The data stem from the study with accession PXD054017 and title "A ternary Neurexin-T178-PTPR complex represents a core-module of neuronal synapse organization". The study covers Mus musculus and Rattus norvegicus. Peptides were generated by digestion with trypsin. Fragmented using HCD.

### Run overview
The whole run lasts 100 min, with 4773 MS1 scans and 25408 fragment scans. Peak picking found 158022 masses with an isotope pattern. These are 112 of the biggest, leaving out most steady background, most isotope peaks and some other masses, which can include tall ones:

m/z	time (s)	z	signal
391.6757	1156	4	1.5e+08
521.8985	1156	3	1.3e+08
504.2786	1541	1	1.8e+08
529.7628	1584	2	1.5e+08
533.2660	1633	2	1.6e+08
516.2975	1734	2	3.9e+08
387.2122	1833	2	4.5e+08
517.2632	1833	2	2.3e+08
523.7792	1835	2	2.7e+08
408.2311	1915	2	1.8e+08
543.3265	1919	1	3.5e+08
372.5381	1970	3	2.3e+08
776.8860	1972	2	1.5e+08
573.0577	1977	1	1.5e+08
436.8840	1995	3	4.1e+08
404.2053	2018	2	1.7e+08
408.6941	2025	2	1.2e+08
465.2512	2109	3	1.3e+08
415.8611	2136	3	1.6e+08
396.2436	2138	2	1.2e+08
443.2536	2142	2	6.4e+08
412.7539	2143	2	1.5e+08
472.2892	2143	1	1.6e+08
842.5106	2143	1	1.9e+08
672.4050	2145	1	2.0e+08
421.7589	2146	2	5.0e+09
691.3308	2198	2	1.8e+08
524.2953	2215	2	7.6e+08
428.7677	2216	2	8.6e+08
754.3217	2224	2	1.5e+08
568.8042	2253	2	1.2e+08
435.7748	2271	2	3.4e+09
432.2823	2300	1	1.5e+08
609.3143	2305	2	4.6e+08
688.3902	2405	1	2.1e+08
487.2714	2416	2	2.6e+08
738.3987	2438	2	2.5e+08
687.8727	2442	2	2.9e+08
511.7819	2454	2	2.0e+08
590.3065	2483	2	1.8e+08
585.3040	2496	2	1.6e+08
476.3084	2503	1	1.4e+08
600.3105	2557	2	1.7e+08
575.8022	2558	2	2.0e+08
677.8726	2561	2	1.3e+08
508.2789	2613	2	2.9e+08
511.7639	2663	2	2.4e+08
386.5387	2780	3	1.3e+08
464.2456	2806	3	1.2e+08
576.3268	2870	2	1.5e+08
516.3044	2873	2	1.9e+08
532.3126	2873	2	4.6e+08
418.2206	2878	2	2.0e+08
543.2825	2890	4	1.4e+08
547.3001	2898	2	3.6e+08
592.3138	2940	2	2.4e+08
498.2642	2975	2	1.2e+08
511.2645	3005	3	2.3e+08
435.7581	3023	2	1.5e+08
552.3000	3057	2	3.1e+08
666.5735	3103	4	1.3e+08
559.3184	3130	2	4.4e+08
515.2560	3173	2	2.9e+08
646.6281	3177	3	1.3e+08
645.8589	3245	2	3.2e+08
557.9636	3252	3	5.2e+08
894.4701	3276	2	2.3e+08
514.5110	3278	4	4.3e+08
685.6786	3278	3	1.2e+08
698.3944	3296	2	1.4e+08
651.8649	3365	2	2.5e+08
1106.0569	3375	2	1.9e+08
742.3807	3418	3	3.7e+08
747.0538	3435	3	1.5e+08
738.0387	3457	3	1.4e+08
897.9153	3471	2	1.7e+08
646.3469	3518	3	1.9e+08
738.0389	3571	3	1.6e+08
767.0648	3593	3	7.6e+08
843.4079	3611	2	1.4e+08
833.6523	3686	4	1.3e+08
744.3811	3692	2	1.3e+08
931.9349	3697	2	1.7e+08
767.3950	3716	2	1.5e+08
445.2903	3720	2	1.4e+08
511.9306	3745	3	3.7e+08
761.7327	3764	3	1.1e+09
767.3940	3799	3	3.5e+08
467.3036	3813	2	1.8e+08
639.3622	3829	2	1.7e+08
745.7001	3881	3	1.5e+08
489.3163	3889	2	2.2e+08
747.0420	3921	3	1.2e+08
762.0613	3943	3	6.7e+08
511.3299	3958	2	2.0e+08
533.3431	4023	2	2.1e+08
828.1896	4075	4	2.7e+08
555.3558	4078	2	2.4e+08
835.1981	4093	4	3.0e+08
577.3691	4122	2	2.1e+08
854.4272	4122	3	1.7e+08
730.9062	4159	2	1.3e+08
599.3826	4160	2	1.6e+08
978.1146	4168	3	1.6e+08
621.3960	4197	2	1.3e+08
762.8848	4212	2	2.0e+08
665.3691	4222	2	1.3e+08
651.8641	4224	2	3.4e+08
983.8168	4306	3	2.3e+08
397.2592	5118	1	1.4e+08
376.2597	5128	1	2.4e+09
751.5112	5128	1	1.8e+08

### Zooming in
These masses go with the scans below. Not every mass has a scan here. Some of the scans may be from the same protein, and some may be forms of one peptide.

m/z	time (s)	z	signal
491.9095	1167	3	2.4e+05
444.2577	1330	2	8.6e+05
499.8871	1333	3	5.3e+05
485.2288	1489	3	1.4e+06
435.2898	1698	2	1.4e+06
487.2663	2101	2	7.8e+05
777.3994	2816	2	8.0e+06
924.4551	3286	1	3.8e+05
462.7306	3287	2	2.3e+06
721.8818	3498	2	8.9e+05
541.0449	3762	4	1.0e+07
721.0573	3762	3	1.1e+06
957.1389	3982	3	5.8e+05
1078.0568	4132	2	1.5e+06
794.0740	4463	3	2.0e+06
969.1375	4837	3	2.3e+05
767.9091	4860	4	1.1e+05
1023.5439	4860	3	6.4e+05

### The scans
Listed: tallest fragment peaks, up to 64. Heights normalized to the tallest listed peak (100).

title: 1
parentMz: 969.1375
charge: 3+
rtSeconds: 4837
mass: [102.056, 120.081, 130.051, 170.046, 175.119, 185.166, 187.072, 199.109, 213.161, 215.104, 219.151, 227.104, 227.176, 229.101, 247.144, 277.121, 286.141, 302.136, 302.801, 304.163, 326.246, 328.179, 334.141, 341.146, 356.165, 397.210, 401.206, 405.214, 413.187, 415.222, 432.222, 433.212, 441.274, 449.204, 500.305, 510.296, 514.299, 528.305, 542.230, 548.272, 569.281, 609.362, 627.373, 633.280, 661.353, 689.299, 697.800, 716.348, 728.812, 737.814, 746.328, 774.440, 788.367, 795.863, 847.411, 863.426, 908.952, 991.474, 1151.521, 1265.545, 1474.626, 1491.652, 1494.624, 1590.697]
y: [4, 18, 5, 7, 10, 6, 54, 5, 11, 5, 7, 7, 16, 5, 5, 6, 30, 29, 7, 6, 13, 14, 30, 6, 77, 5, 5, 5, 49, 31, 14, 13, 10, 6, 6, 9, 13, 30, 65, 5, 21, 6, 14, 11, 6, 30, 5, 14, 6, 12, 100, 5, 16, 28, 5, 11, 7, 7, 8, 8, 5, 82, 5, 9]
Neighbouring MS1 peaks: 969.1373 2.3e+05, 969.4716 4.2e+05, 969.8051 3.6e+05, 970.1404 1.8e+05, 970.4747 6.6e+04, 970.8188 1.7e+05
Peak labels: 175.12: y1, 304.16: y2, 432.22: y3, 569.28: y4, 716.35: y5, 863.43: y6, 991.47: y7, 1265.55: y9, 633.28: y9^2, 697.80: y10^2, 1491.65: y11, 746.33: y11^2, 795.86: y12^2, 908.95: y14^2, 356.17: b3, 413.19: b4, 542.23: b5, 689.30: b6, 788.37: b7, 1474.63: y11-NH3, 737.81: y11-NH3^2, 229.10: a2, 185.17: LV-CO internal, 187.07: GE internal, 199.11: PE-CO internal, 213.16: LV internal, 215.10: DV internal, 219.15: FV-CO internal, 227.10: PE internal, 227.18: LL internal, 247.14: FV internal, 277.12: EF internal, 286.14: VGE internal, 302.14: VSD internal, 326.25: VLL internal, 334.14: GEF internal, 341.15: PEN internal, 401.21: VSDV internal, 415.22: SDVL internal, 433.21: VGEF internal, 441.27: DVLL internal, 449.20: FVSD internal, 102.06: immonium E, 120.08: immonium F
Possible identities:
#1 C[Pyro-carbamidomethyl]LVGEFVSDVLLVPENC[Carbamidomethyl]QFFHQER (uncertain, 40%)
Protein: Amyloid beta precursor like protein 2 (Aplp2, P15943, Rattus norvegicus), if the peptide is right

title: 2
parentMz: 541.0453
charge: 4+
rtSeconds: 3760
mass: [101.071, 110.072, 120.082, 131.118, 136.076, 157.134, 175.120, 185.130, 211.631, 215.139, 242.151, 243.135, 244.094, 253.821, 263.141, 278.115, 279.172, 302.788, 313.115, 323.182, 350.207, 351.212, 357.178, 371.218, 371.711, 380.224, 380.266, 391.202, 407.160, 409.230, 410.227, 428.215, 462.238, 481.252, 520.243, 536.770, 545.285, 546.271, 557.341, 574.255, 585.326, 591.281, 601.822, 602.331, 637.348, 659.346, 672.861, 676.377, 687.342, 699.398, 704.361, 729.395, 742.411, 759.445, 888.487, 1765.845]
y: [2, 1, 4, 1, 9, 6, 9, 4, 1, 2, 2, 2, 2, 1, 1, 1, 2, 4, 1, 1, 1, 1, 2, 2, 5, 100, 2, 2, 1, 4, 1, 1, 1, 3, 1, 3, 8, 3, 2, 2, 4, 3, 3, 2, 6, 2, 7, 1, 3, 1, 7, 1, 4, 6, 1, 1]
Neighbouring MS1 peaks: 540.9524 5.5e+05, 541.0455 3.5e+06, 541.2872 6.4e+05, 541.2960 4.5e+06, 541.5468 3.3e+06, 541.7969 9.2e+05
Peak labels: 175.12: y1, 409.23: y3, 759.45: y6, 380.22: y6^2, 253.82: y6^3, 481.25: y8^2, 545.29: y9^2, 601.82: y10^2, 637.35: y11^2, 672.86: y12^2, 729.40: y13^2, 185.13: b2, 704.36: b6, 888.49: b8, 323.18: y5-NH3^2, 742.41: y6-NH3, 371.71: y6-NH3^2, 536.77: y9-NH3^2, 687.34: b6-NH3, 157.13: a2, 215.14: LE-CO internal, 242.15: LQ internal, 243.14: LE internal, 244.09: EN internal, 278.12: NY internal, 357.18: LEN internal, 391.20: NYL internal, 407.16: ENY internal, 428.22: ALEN internal, 462.24: NYLA internal, 520.24: LENY internal, 585.33: PPRPH internal, 101.07: immonium Q, 110.07: immonium H, 136.08: immonium Y
Possible identities:
#1 IALENYLAALQSDPPRPHR (secure, 99%)
Protein: Amyloid beta precursor like protein 2 (Aplp2, P15943, Rattus norvegicus)

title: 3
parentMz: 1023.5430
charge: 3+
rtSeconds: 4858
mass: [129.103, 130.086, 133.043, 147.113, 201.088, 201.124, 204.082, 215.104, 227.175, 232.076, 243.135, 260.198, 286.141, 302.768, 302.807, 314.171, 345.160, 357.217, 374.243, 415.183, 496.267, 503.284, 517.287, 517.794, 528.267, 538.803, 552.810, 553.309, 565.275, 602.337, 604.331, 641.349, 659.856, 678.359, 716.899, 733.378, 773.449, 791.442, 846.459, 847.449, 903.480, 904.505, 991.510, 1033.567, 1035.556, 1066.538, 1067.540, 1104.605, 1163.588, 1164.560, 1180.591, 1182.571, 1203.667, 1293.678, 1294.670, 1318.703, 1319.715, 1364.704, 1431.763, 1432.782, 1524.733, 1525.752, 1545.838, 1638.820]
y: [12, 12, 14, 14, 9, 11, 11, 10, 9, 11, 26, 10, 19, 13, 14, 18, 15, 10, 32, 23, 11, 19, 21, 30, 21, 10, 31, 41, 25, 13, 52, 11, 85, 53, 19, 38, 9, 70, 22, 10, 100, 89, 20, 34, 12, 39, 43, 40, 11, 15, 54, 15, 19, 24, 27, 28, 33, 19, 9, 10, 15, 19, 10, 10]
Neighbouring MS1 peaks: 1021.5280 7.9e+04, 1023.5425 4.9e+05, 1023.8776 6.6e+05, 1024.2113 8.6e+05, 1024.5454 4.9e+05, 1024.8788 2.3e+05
Peak labels: 147.11: y1, 260.20: y2, 374.24: y3, 503.28: y4, 604.33: y5, 733.38: y6, 846.46: y7, 903.48: y8, 1066.54: y9, 1180.59: y10, 1293.68: y11, 1364.70: y12, 1524.73: y13, 565.28: b5, 678.36: b6, 791.44: b7, 1033.57: b9, 517.29: b9^2, 1104.61: b10, 552.81: b10^2, 1203.67: b11, 602.34: b11^2, 1318.70: b12, 659.86: b12^2, 1431.76: b13, 129.10: y1-H2O, 130.09: y1-NH3, 357.22: y3-NH3, 201.09: EA internal, 204.08: C[Carbamidomethyl]A-CO internal, 215.10: VD internal, 227.18: LI internal, 232.08: C[Carbamidomethyl]A internal, 243.14: EL internal, 286.14: AVD internal, 314.17: LEA internal, 345.16: LC[Carbamidomethyl]A internal, 415.18: EAVD internal, 133.04: immonium C(cam), 553.31: b10^2 13C, 1067.54: y9 13C, 1294.67: y11 13C, 1319.72: b12 13C
Possible identities:
#1 IGHQELILEAVDLLC[Carbamidomethyl]ALNYGLETENLK (secure, 99%)
Protein: Connector enhancer of kinase suppressor of ras 2 (Cnksr2, Q80YA9, Mus musculus)

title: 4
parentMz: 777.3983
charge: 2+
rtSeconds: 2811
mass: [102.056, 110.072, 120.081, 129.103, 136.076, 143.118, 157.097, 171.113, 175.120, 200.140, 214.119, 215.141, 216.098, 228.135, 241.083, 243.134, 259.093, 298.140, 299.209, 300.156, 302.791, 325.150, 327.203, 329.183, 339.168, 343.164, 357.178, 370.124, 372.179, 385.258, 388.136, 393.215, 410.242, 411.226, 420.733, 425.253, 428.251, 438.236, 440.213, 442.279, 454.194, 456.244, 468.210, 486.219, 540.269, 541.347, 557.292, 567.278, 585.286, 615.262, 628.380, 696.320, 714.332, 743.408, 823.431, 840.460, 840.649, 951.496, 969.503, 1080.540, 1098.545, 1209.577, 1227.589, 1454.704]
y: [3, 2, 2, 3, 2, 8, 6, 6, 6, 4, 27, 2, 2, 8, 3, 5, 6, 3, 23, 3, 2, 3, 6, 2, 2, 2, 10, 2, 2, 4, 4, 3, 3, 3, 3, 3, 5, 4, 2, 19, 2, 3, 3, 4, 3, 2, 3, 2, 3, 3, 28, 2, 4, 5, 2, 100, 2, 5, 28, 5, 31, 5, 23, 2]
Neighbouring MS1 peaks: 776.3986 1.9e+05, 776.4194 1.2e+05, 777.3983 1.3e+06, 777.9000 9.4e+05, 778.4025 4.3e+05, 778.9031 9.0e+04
Peak labels: 175.12: y1, 385.26: y3, 442.28: y4, 541.35: y5, 628.38: y6, 743.41: y7, 840.46: y8, 420.73: y8^2, 969.50: y9, 1098.55: y10, 1227.59: y11, 1454.70: y14, 157.10: b2, 214.12: b3, 327.20: b4, 456.24: b5, 585.29: b6, 714.33: b7, 425.25: y4-NH3, 823.43: y8-NH3, 951.50: y9-H2O, 1080.54: y10-H2O, 1209.58: y11-H2O, 438.24: b5-H2O, 567.28: b6-H2O, 696.32: b7-H2O, 129.10: a2, 299.21: a4, 428.25: a5, 557.29: a6, 143.12: GL-CO internal, 171.11: GL internal, 215.14: LE-CO internal, 228.14: GGL internal, 241.08: EE-H2O internal, 243.13: LE internal, 259.09: EE internal, 300.16: GLE internal, 357.18: GGLE internal, 370.12: EEE-H2O internal, 372.18: LEE internal, 388.14: EEE internal, 102.06: immonium E
Possible identities:
#1 VGGLEEEPDSVGPLR (secure, 99%)
Protein: Amyloid beta precursor like protein 2 (Aplp2, P15943, Rattus norvegicus)

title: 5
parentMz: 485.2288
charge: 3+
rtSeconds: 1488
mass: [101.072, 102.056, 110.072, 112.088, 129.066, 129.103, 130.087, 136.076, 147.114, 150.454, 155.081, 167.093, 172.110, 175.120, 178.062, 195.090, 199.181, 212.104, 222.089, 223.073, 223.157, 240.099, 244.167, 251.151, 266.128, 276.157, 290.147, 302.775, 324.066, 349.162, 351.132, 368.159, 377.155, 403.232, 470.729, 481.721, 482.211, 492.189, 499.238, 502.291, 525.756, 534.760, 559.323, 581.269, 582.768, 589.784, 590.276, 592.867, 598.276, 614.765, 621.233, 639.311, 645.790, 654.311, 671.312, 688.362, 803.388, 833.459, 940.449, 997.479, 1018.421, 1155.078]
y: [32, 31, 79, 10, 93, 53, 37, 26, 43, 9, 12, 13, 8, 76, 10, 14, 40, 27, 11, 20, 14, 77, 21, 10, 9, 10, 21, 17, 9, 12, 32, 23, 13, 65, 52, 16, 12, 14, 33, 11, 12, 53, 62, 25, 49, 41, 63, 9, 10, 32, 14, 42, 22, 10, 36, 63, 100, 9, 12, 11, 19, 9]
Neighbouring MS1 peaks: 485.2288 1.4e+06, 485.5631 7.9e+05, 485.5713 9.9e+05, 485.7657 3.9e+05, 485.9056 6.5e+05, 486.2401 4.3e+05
Peak labels: 175.12: y1, 290.15: y2, 403.23: y3, 502.29: y4, 559.32: y5, 688.36: y6, 803.39: y7, 940.45: y8, 470.73: y8^2, 997.48: y9, 499.24: y9^2, 534.76: y10^2, 582.77: b11^2, 525.76: y10-H2O^2, 589.78: y11-H2O^2, 590.28: y11-NH3^2, 654.31: y12-NH3^2, 240.10: b2-H2O, 368.16: b3-H2O, 102.06: a1, 129.07: AG internal, 167.09: GH-CO internal, 195.09: GH internal, 266.13: AGH internal, 101.07: immonium Q, 110.07: immonium H, 112.09: immonium R-NH3
Possible identities:
#1 EQQAGHDEGVLDR (secure, 99%)
Protein: Bone morphogenetic protein receptor type-2 (Bmpr2, O35607, Mus musculus)

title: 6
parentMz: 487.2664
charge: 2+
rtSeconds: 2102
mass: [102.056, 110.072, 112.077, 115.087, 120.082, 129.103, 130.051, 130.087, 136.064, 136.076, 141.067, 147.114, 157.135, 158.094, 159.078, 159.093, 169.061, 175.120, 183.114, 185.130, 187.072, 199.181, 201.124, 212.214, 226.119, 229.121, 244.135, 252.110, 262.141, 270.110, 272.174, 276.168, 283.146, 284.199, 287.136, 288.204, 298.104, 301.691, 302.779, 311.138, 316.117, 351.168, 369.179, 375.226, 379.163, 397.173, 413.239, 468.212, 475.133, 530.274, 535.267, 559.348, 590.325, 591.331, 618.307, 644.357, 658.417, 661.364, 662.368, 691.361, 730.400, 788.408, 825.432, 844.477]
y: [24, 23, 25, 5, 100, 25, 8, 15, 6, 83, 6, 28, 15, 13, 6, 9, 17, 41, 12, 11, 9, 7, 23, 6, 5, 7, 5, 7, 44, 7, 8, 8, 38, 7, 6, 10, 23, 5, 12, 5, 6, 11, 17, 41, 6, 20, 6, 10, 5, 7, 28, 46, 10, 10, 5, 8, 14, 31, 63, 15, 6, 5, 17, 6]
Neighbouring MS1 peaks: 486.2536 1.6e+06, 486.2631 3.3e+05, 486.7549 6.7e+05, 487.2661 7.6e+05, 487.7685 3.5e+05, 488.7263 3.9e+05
Peak labels: 147.11: y1, 262.14: y2, 375.23: y3, 559.35: y5, 658.42: y6, 844.48: y8, 187.07: b2, 316.12: b3, 129.10: y1-H2O, 130.09: y1-NH3, 169.06: b2-H2O, 298.10: b3-H2O, 397.17: b4-H2O, 468.21: b5-H2O, 102.06: a1, 159.08: a2, 284.20: VAI internal, 413.24: EVAI internal
Possible identities:
#1 EGEVAIIDK (secure, 99%)
Protein: Connector enhancer of kinase suppressor of ras 2 (Cnksr2, Q80YA9, Mus musculus)

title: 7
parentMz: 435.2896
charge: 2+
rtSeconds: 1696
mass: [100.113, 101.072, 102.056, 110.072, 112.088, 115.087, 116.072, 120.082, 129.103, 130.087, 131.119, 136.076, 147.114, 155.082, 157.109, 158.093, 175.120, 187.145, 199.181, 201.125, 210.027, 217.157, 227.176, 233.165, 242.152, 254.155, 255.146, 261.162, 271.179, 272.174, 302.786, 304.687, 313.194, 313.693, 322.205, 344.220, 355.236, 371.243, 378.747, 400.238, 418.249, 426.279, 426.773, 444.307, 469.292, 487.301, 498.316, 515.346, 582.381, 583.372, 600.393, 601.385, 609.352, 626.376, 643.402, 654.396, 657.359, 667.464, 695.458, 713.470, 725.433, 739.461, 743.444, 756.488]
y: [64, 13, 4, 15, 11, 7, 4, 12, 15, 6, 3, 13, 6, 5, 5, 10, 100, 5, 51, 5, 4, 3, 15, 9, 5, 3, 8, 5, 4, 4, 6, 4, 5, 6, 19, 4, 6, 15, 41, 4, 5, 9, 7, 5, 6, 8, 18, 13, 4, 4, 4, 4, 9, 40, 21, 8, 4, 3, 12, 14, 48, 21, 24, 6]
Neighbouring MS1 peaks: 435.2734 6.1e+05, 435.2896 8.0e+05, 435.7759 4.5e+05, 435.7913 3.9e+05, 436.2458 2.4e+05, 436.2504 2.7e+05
Peak labels: 175.12: y1, 444.31: y3, 515.35: y4, 643.40: y5, 322.21: y5^2, 756.49: y6, 378.75: y6^2, 227.18: b2, 355.24: b3, 426.28: b4, 695.46: b6, 157.11: y1-H2O, 158.09: y1-NH3, 498.32: y4-NH3, 626.38: y5-NH3, 313.69: y5-NH3^2, 739.46: y6-NH3, 199.18: a2, 667.46: a6, 426.77: parent-NH3^2, 242.15: LQ internal, 469.29: QALR internal, 101.07: immonium Q, 112.09: immonium R-NH3
Possible identities:
#1 ILQALRR (secure, 98%)
Protein: Amyloid beta precursor like protein 2 (Aplp2, P15943, Rattus norvegicus)

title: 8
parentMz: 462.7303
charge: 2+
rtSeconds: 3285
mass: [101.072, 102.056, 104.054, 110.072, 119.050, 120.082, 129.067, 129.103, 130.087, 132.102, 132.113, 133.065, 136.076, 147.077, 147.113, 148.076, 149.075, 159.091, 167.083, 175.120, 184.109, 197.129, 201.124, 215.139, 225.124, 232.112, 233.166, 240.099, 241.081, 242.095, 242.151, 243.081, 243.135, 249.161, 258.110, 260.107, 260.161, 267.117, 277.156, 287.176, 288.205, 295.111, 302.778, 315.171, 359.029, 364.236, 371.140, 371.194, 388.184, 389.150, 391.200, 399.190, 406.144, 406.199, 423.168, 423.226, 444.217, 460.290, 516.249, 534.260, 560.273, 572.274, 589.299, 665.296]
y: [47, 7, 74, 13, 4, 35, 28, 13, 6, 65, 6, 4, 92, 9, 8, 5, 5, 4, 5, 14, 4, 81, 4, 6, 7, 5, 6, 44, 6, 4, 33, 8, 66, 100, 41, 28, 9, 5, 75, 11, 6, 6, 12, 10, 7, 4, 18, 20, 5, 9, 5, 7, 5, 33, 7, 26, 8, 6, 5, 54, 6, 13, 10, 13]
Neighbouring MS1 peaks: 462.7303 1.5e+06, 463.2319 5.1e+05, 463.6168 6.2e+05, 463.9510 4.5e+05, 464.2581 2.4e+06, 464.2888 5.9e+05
Peak labels: 132.10: y1, 260.16: y2, 391.20: y3, 277.16: b2, 406.20: b3, 534.26: b4, 665.30: b5, 242.15: y2-H2O, 243.14: y2-NH3, 388.18: b3-H2O, 516.25: b4-H2O, 249.16: a2, 232.11: QM-CO internal, 240.10: EQ-H2O internal, 258.11: EQ internal, 260.11: QM internal, 371.14: EQM-H2O internal, 371.19: LEQ internal, 389.15: EQM internal, 101.07: immonium Q, 102.06: immonium E, 104.05: immonium M, 136.08: immonium Y
Possible identities:
#1 YLEQMQI (probable, 95%)
Protein: Amyloid beta precursor like protein 2 (Aplp2, P15943, Rattus norvegicus)

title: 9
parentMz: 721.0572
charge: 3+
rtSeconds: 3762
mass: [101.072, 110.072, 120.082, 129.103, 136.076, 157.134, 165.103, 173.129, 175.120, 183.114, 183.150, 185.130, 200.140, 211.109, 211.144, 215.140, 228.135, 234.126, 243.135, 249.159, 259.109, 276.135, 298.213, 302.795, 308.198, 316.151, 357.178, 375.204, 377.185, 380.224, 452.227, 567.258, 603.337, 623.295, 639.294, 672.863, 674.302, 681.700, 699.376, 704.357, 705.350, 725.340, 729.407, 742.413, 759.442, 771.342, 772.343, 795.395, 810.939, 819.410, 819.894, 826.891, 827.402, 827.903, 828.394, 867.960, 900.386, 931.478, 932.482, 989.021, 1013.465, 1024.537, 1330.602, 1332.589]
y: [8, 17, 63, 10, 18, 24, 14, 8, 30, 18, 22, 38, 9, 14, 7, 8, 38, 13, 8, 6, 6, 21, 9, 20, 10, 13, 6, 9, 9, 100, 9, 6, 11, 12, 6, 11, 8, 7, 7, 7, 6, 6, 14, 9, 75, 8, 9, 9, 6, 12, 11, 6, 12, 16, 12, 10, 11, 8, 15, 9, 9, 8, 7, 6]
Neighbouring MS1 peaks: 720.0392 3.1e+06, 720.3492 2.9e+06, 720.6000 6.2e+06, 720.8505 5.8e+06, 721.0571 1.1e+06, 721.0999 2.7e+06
Same neutral mass as scan 2, at another charge and at about the same time. Recurring here: scan 2's b2, y1, y6, y6^2, y12^2 and y13^2.
Peak labels: 175.12: y1, 759.44: y6, 380.22: y6^2, 672.86: y12^2, 729.41: y13^2, 810.94: y14^2, 867.96: y15^2, 932.48: y16^2, 989.02: y17^2, 1024.54: y18^2, 185.13: b2, 298.21: b3, 742.41: y6-NH3, 157.13: a2, 215.14: LE-CO internal, 243.14: LE internal, 357.18: LEN internal, 101.07: immonium Q, 110.07: immonium H, 136.08: immonium Y
Possible identities:
#1 IALENYLAALQSDPPRPHR (secure, 99%)
Protein: Amyloid beta precursor like protein 2 (Aplp2, P15943, Rattus norvegicus)

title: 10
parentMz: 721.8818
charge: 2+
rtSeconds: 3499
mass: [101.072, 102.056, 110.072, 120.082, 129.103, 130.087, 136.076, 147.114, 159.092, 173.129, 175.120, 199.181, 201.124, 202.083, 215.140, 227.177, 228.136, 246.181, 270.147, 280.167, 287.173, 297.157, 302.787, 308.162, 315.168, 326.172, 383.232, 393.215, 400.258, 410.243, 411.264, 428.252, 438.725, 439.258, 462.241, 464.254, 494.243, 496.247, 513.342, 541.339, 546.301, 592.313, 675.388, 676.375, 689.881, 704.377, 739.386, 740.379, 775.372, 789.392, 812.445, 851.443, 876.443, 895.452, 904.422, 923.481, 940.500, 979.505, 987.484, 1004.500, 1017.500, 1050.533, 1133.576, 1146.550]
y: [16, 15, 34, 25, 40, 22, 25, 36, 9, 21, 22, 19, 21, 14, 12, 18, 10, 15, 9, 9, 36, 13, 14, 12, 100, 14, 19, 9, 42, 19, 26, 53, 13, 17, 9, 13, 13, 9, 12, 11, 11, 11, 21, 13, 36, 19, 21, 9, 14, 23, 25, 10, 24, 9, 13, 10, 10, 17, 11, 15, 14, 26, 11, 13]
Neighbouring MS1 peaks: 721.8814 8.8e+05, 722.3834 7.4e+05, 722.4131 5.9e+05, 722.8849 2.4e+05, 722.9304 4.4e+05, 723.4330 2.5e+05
Peak labels: 147.11: y1, 246.18: y2, 393.22: y3, 464.25: y4, 592.31: y5, 739.39: y6, 876.44: y7, 438.73: y7^2, 1004.50: y8, 326.17: b3, 439.26: b4, 704.38: b6, 851.44: b7, 979.51: b8, 1050.53: b9, 129.10: y1-H2O, 130.09: y1-NH3, 400.26: y4-CH4SO, 675.39: y6-CH4SO, 812.45: y7-CH4SO, 940.50: y8-CH4SO, 987.48: y8-NH3, 494.24: y8-NH3^2, 308.16: b3-H2O, 1133.58: b10-CH4SO, 411.26: a4, 676.38: a6, 689.88: parent-CH4SO^2, 101.07: immonium Q, 110.07: immonium H, 120.08: immonium F
Possible identities:
#1 [Gln->pyro-Glu]-QTLIQHFQAM[Oxidation]VK (secure, 99%)
Protein: Amyloid beta precursor like protein 2 (Aplp2, P15943, Rattus norvegicus)

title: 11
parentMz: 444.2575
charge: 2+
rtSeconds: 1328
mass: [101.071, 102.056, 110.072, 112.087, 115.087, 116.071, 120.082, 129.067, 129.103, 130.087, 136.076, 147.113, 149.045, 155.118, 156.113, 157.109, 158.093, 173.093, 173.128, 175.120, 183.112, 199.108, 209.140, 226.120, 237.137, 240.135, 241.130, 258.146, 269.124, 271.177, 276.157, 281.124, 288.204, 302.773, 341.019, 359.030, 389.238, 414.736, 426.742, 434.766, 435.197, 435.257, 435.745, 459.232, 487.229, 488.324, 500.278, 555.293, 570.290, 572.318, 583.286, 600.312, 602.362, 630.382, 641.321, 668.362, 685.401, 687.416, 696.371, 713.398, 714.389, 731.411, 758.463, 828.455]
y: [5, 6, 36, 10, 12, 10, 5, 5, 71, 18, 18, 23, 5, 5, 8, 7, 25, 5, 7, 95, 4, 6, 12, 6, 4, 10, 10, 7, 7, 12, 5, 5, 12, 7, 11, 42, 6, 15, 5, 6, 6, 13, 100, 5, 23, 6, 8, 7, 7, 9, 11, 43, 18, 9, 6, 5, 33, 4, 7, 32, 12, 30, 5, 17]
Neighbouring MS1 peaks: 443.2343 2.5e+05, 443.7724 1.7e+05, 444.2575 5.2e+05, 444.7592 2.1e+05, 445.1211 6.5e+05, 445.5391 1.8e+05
Peak labels: 175.12: y1, 288.20: y2, 488.32: y4, 602.36: y5, 731.41: y6, 487.23: b4, 600.31: b5, 713.40: b6, 157.11: y1-H2O, 158.09: y1-NH3, 271.18: y2-NH3, 714.39: y6-NH3, 269.12: b2-NH3, 583.29: b5-NH3, 696.37: b6-NH3, 459.23: a4, 572.32: a5, 685.40: a6, 435.26: parent-H2O^2, 435.75: parent-NH3^2, 102.06: immonium E, 112.09: immonium R-NH3
Possible identities:
#1 RENSLLR (secure, 99%)
Protein: Connector enhancer of kinase suppressor of ras 2 (Cnksr2, Q80YA9, Mus musculus)

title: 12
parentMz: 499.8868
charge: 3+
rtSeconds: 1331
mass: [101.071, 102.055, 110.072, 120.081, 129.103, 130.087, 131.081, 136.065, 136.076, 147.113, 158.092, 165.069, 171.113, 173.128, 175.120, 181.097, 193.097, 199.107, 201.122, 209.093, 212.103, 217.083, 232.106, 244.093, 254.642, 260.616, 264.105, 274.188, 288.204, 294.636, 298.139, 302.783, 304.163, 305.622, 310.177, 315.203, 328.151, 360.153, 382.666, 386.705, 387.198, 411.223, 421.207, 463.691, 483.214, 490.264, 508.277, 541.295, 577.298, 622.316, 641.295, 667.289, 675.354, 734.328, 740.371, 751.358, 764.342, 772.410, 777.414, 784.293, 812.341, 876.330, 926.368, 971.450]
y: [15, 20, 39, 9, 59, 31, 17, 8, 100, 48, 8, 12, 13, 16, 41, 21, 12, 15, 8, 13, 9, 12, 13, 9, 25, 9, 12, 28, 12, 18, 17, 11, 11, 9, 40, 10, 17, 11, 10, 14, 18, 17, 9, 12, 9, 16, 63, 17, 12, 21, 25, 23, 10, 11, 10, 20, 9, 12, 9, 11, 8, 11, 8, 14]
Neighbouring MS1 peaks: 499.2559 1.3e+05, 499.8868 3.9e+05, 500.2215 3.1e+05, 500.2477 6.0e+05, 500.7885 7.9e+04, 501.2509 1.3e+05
Peak labels: 147.11: y1, 310.18: y2, 411.22: y3, 508.28: y4, 254.64: y4^2, 622.32: y5, 751.36: y6, 971.45: y8, 264.11: b4^2, 876.33: b7, 129.10: y1-H2O, 130.09: y1-NH3, 490.26: y4-H2O, 734.33: y6-NH3, 667.29: y11-NH3^2, 212.10: b2-CH4SO, 926.37: b8-CH4SO, 171.11: PT-CO internal, 181.10: PT-H2O internal, 199.11: PT internal, 244.09: EN internal, 101.07: immonium Q, 102.06: immonium E, 110.07: immonium H, 136.08: immonium Y
Possible identities:
#1 M[Oxidation]QNHGYENPTYK (secure, 99%)
Protein: Amyloid beta precursor like protein 2 (Aplp2, P15943, Rattus norvegicus)

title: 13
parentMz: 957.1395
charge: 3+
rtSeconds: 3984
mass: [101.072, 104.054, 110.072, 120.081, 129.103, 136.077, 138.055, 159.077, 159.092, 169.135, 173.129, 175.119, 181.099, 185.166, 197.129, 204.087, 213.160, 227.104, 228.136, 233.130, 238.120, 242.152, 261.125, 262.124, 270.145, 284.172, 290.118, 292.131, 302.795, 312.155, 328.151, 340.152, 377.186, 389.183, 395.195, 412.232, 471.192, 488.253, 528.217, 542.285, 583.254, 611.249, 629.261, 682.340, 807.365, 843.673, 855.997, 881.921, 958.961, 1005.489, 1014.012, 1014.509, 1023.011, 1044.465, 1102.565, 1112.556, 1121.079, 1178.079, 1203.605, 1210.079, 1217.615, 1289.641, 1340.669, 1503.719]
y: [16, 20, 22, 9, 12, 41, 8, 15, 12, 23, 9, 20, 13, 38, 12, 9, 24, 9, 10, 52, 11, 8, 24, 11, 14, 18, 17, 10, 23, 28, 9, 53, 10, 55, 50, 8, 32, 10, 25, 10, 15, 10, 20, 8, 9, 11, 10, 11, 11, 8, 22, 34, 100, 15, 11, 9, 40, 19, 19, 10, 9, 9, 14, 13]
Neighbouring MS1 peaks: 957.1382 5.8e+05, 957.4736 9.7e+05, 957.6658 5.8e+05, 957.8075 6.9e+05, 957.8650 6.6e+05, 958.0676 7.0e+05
Peak labels: 284.17: y2, 412.23: y3, 1102.57: y9, 1203.61: y10, 1340.67: y11, 1503.72: y12, 1023.01: y17^2, 1121.08: y19^2, 340.15: b3, 471.19: b4, 528.22: b5, 629.26: b6, 129.10: y1-H2O, 1014.01: y17-H2O^2, 1014.51: y17-NH3^2, 1112.56: y19-NH3^2, 611.25: b6-H2O, 807.37: b8-H2O, 312.16: a3, 159.08: GT internal, 169.14: PV-CO internal, 197.13: PV internal, 227.10: PE internal, 242.15: LQ internal, 290.12: MGT internal, 328.15: PET internal, 542.29: PETTL internal, 101.07: immonium Q, 104.05: immonium M, 110.07: immonium H, 120.08: immonium F, 136.08: immonium Y
Possible identities:
#1 [Gln->pyro-Glu]-QDIMGTPVPETTLYHTFQQSSLQHK (probable, 90%)
Protein: Connector enhancer of kinase suppressor of ras 2 (Cnksr2, Q80YA9, Mus musculus)

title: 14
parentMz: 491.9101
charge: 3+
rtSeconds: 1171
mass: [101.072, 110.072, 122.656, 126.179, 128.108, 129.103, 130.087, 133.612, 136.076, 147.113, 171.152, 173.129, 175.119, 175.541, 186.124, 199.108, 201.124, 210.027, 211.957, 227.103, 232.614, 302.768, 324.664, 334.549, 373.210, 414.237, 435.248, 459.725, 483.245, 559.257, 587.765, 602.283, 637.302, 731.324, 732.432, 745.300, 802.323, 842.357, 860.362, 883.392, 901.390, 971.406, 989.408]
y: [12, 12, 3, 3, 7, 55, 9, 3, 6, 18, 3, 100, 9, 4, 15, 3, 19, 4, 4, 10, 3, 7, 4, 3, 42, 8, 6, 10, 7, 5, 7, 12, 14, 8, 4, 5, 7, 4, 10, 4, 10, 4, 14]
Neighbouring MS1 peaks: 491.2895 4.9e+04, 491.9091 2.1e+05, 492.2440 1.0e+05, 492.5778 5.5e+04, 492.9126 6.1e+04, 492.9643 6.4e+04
Peak labels: 147.11: y1, 373.21: y3, 602.28: y6, 731.32: y7, 860.36: y8, 989.41: y9, 559.26: y10^2, 587.77: y11^2, 637.30: y12^2, 201.12: b2, 129.10: y1-H2O, 130.09: y1-NH3, 842.36: y8-H2O, 971.41: y9-H2O, 173.13: a2, 186.12: GK internal, 199.11: PE-CO internal, 227.10: PE internal, 414.24: VGKE internal
Possible identities:
#1 TVVGKEEEGGDPEK (secure, 99%)
Protein: Phospholipid-transporting ATPase ABCA3 (Abca3, A0A0G2K1Q8, Rattus norvegicus)

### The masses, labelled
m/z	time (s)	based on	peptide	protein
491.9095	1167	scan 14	TVVGKEEEGGDPEK	Abca3
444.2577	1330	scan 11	RENSLLR	Cnksr2
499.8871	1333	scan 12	M[Oxidation]QNHGYENPTYK	Aplp2
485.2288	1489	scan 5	EQQAGHDEGVLDR	Bmpr2
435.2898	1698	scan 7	ILQALRR	Aplp2
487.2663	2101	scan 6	EGEVAIIDK	Cnksr2
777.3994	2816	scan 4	VGGLEEEPDSVGPLR	Aplp2
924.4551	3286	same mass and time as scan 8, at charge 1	YLEQMQI	Aplp2
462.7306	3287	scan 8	YLEQMQI	Aplp2
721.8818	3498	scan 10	[Gln->pyro-Glu]-QTLIQHFQAM[Oxidation]VK	Aplp2
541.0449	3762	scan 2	IALENYLAALQSDPPRPHR	Aplp2
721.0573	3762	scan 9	IALENYLAALQSDPPRPHR	Aplp2
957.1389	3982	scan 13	[Gln->pyro-Glu]-QDIMGTPVPETTLYHTFQQSSLQHK	Cnksr2
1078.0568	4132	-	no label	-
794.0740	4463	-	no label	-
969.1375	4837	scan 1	C[Pyro-carbamidomethyl]LVGEFVSDVLLVPENC[Carbamidomethyl]QFFHQER (only a guess)	Aplp2, if the peptide is right
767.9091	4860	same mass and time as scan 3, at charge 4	IGHQELILEAVDLLC[Carbamidomethyl]ALNYGLETENLK	Cnksr2
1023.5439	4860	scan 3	IGHQELILEAVDLLC[Carbamidomethyl]ALNYGLETENLK	Cnksr2

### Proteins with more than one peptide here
- Scans 2, 4, 7, 8, 9, 10 and 12: 6 peptides of Amyloid beta precursor like protein 2 (Aplp2, P15943, Rattus norvegicus). These scans cover residues 430-441, 472-497, 673-687 and 747-765 of its 765 residues. Scan 1 may belong here too.
- Scans 3, 6, 11 and 13: 4 peptides of Connector enhancer of kinase suppressor of ras 2 (Cnksr2, Q80YA9, Mus musculus). These scans cover residues 60-86, 464-470, 522-546 and 964-972 of its 1032 residues.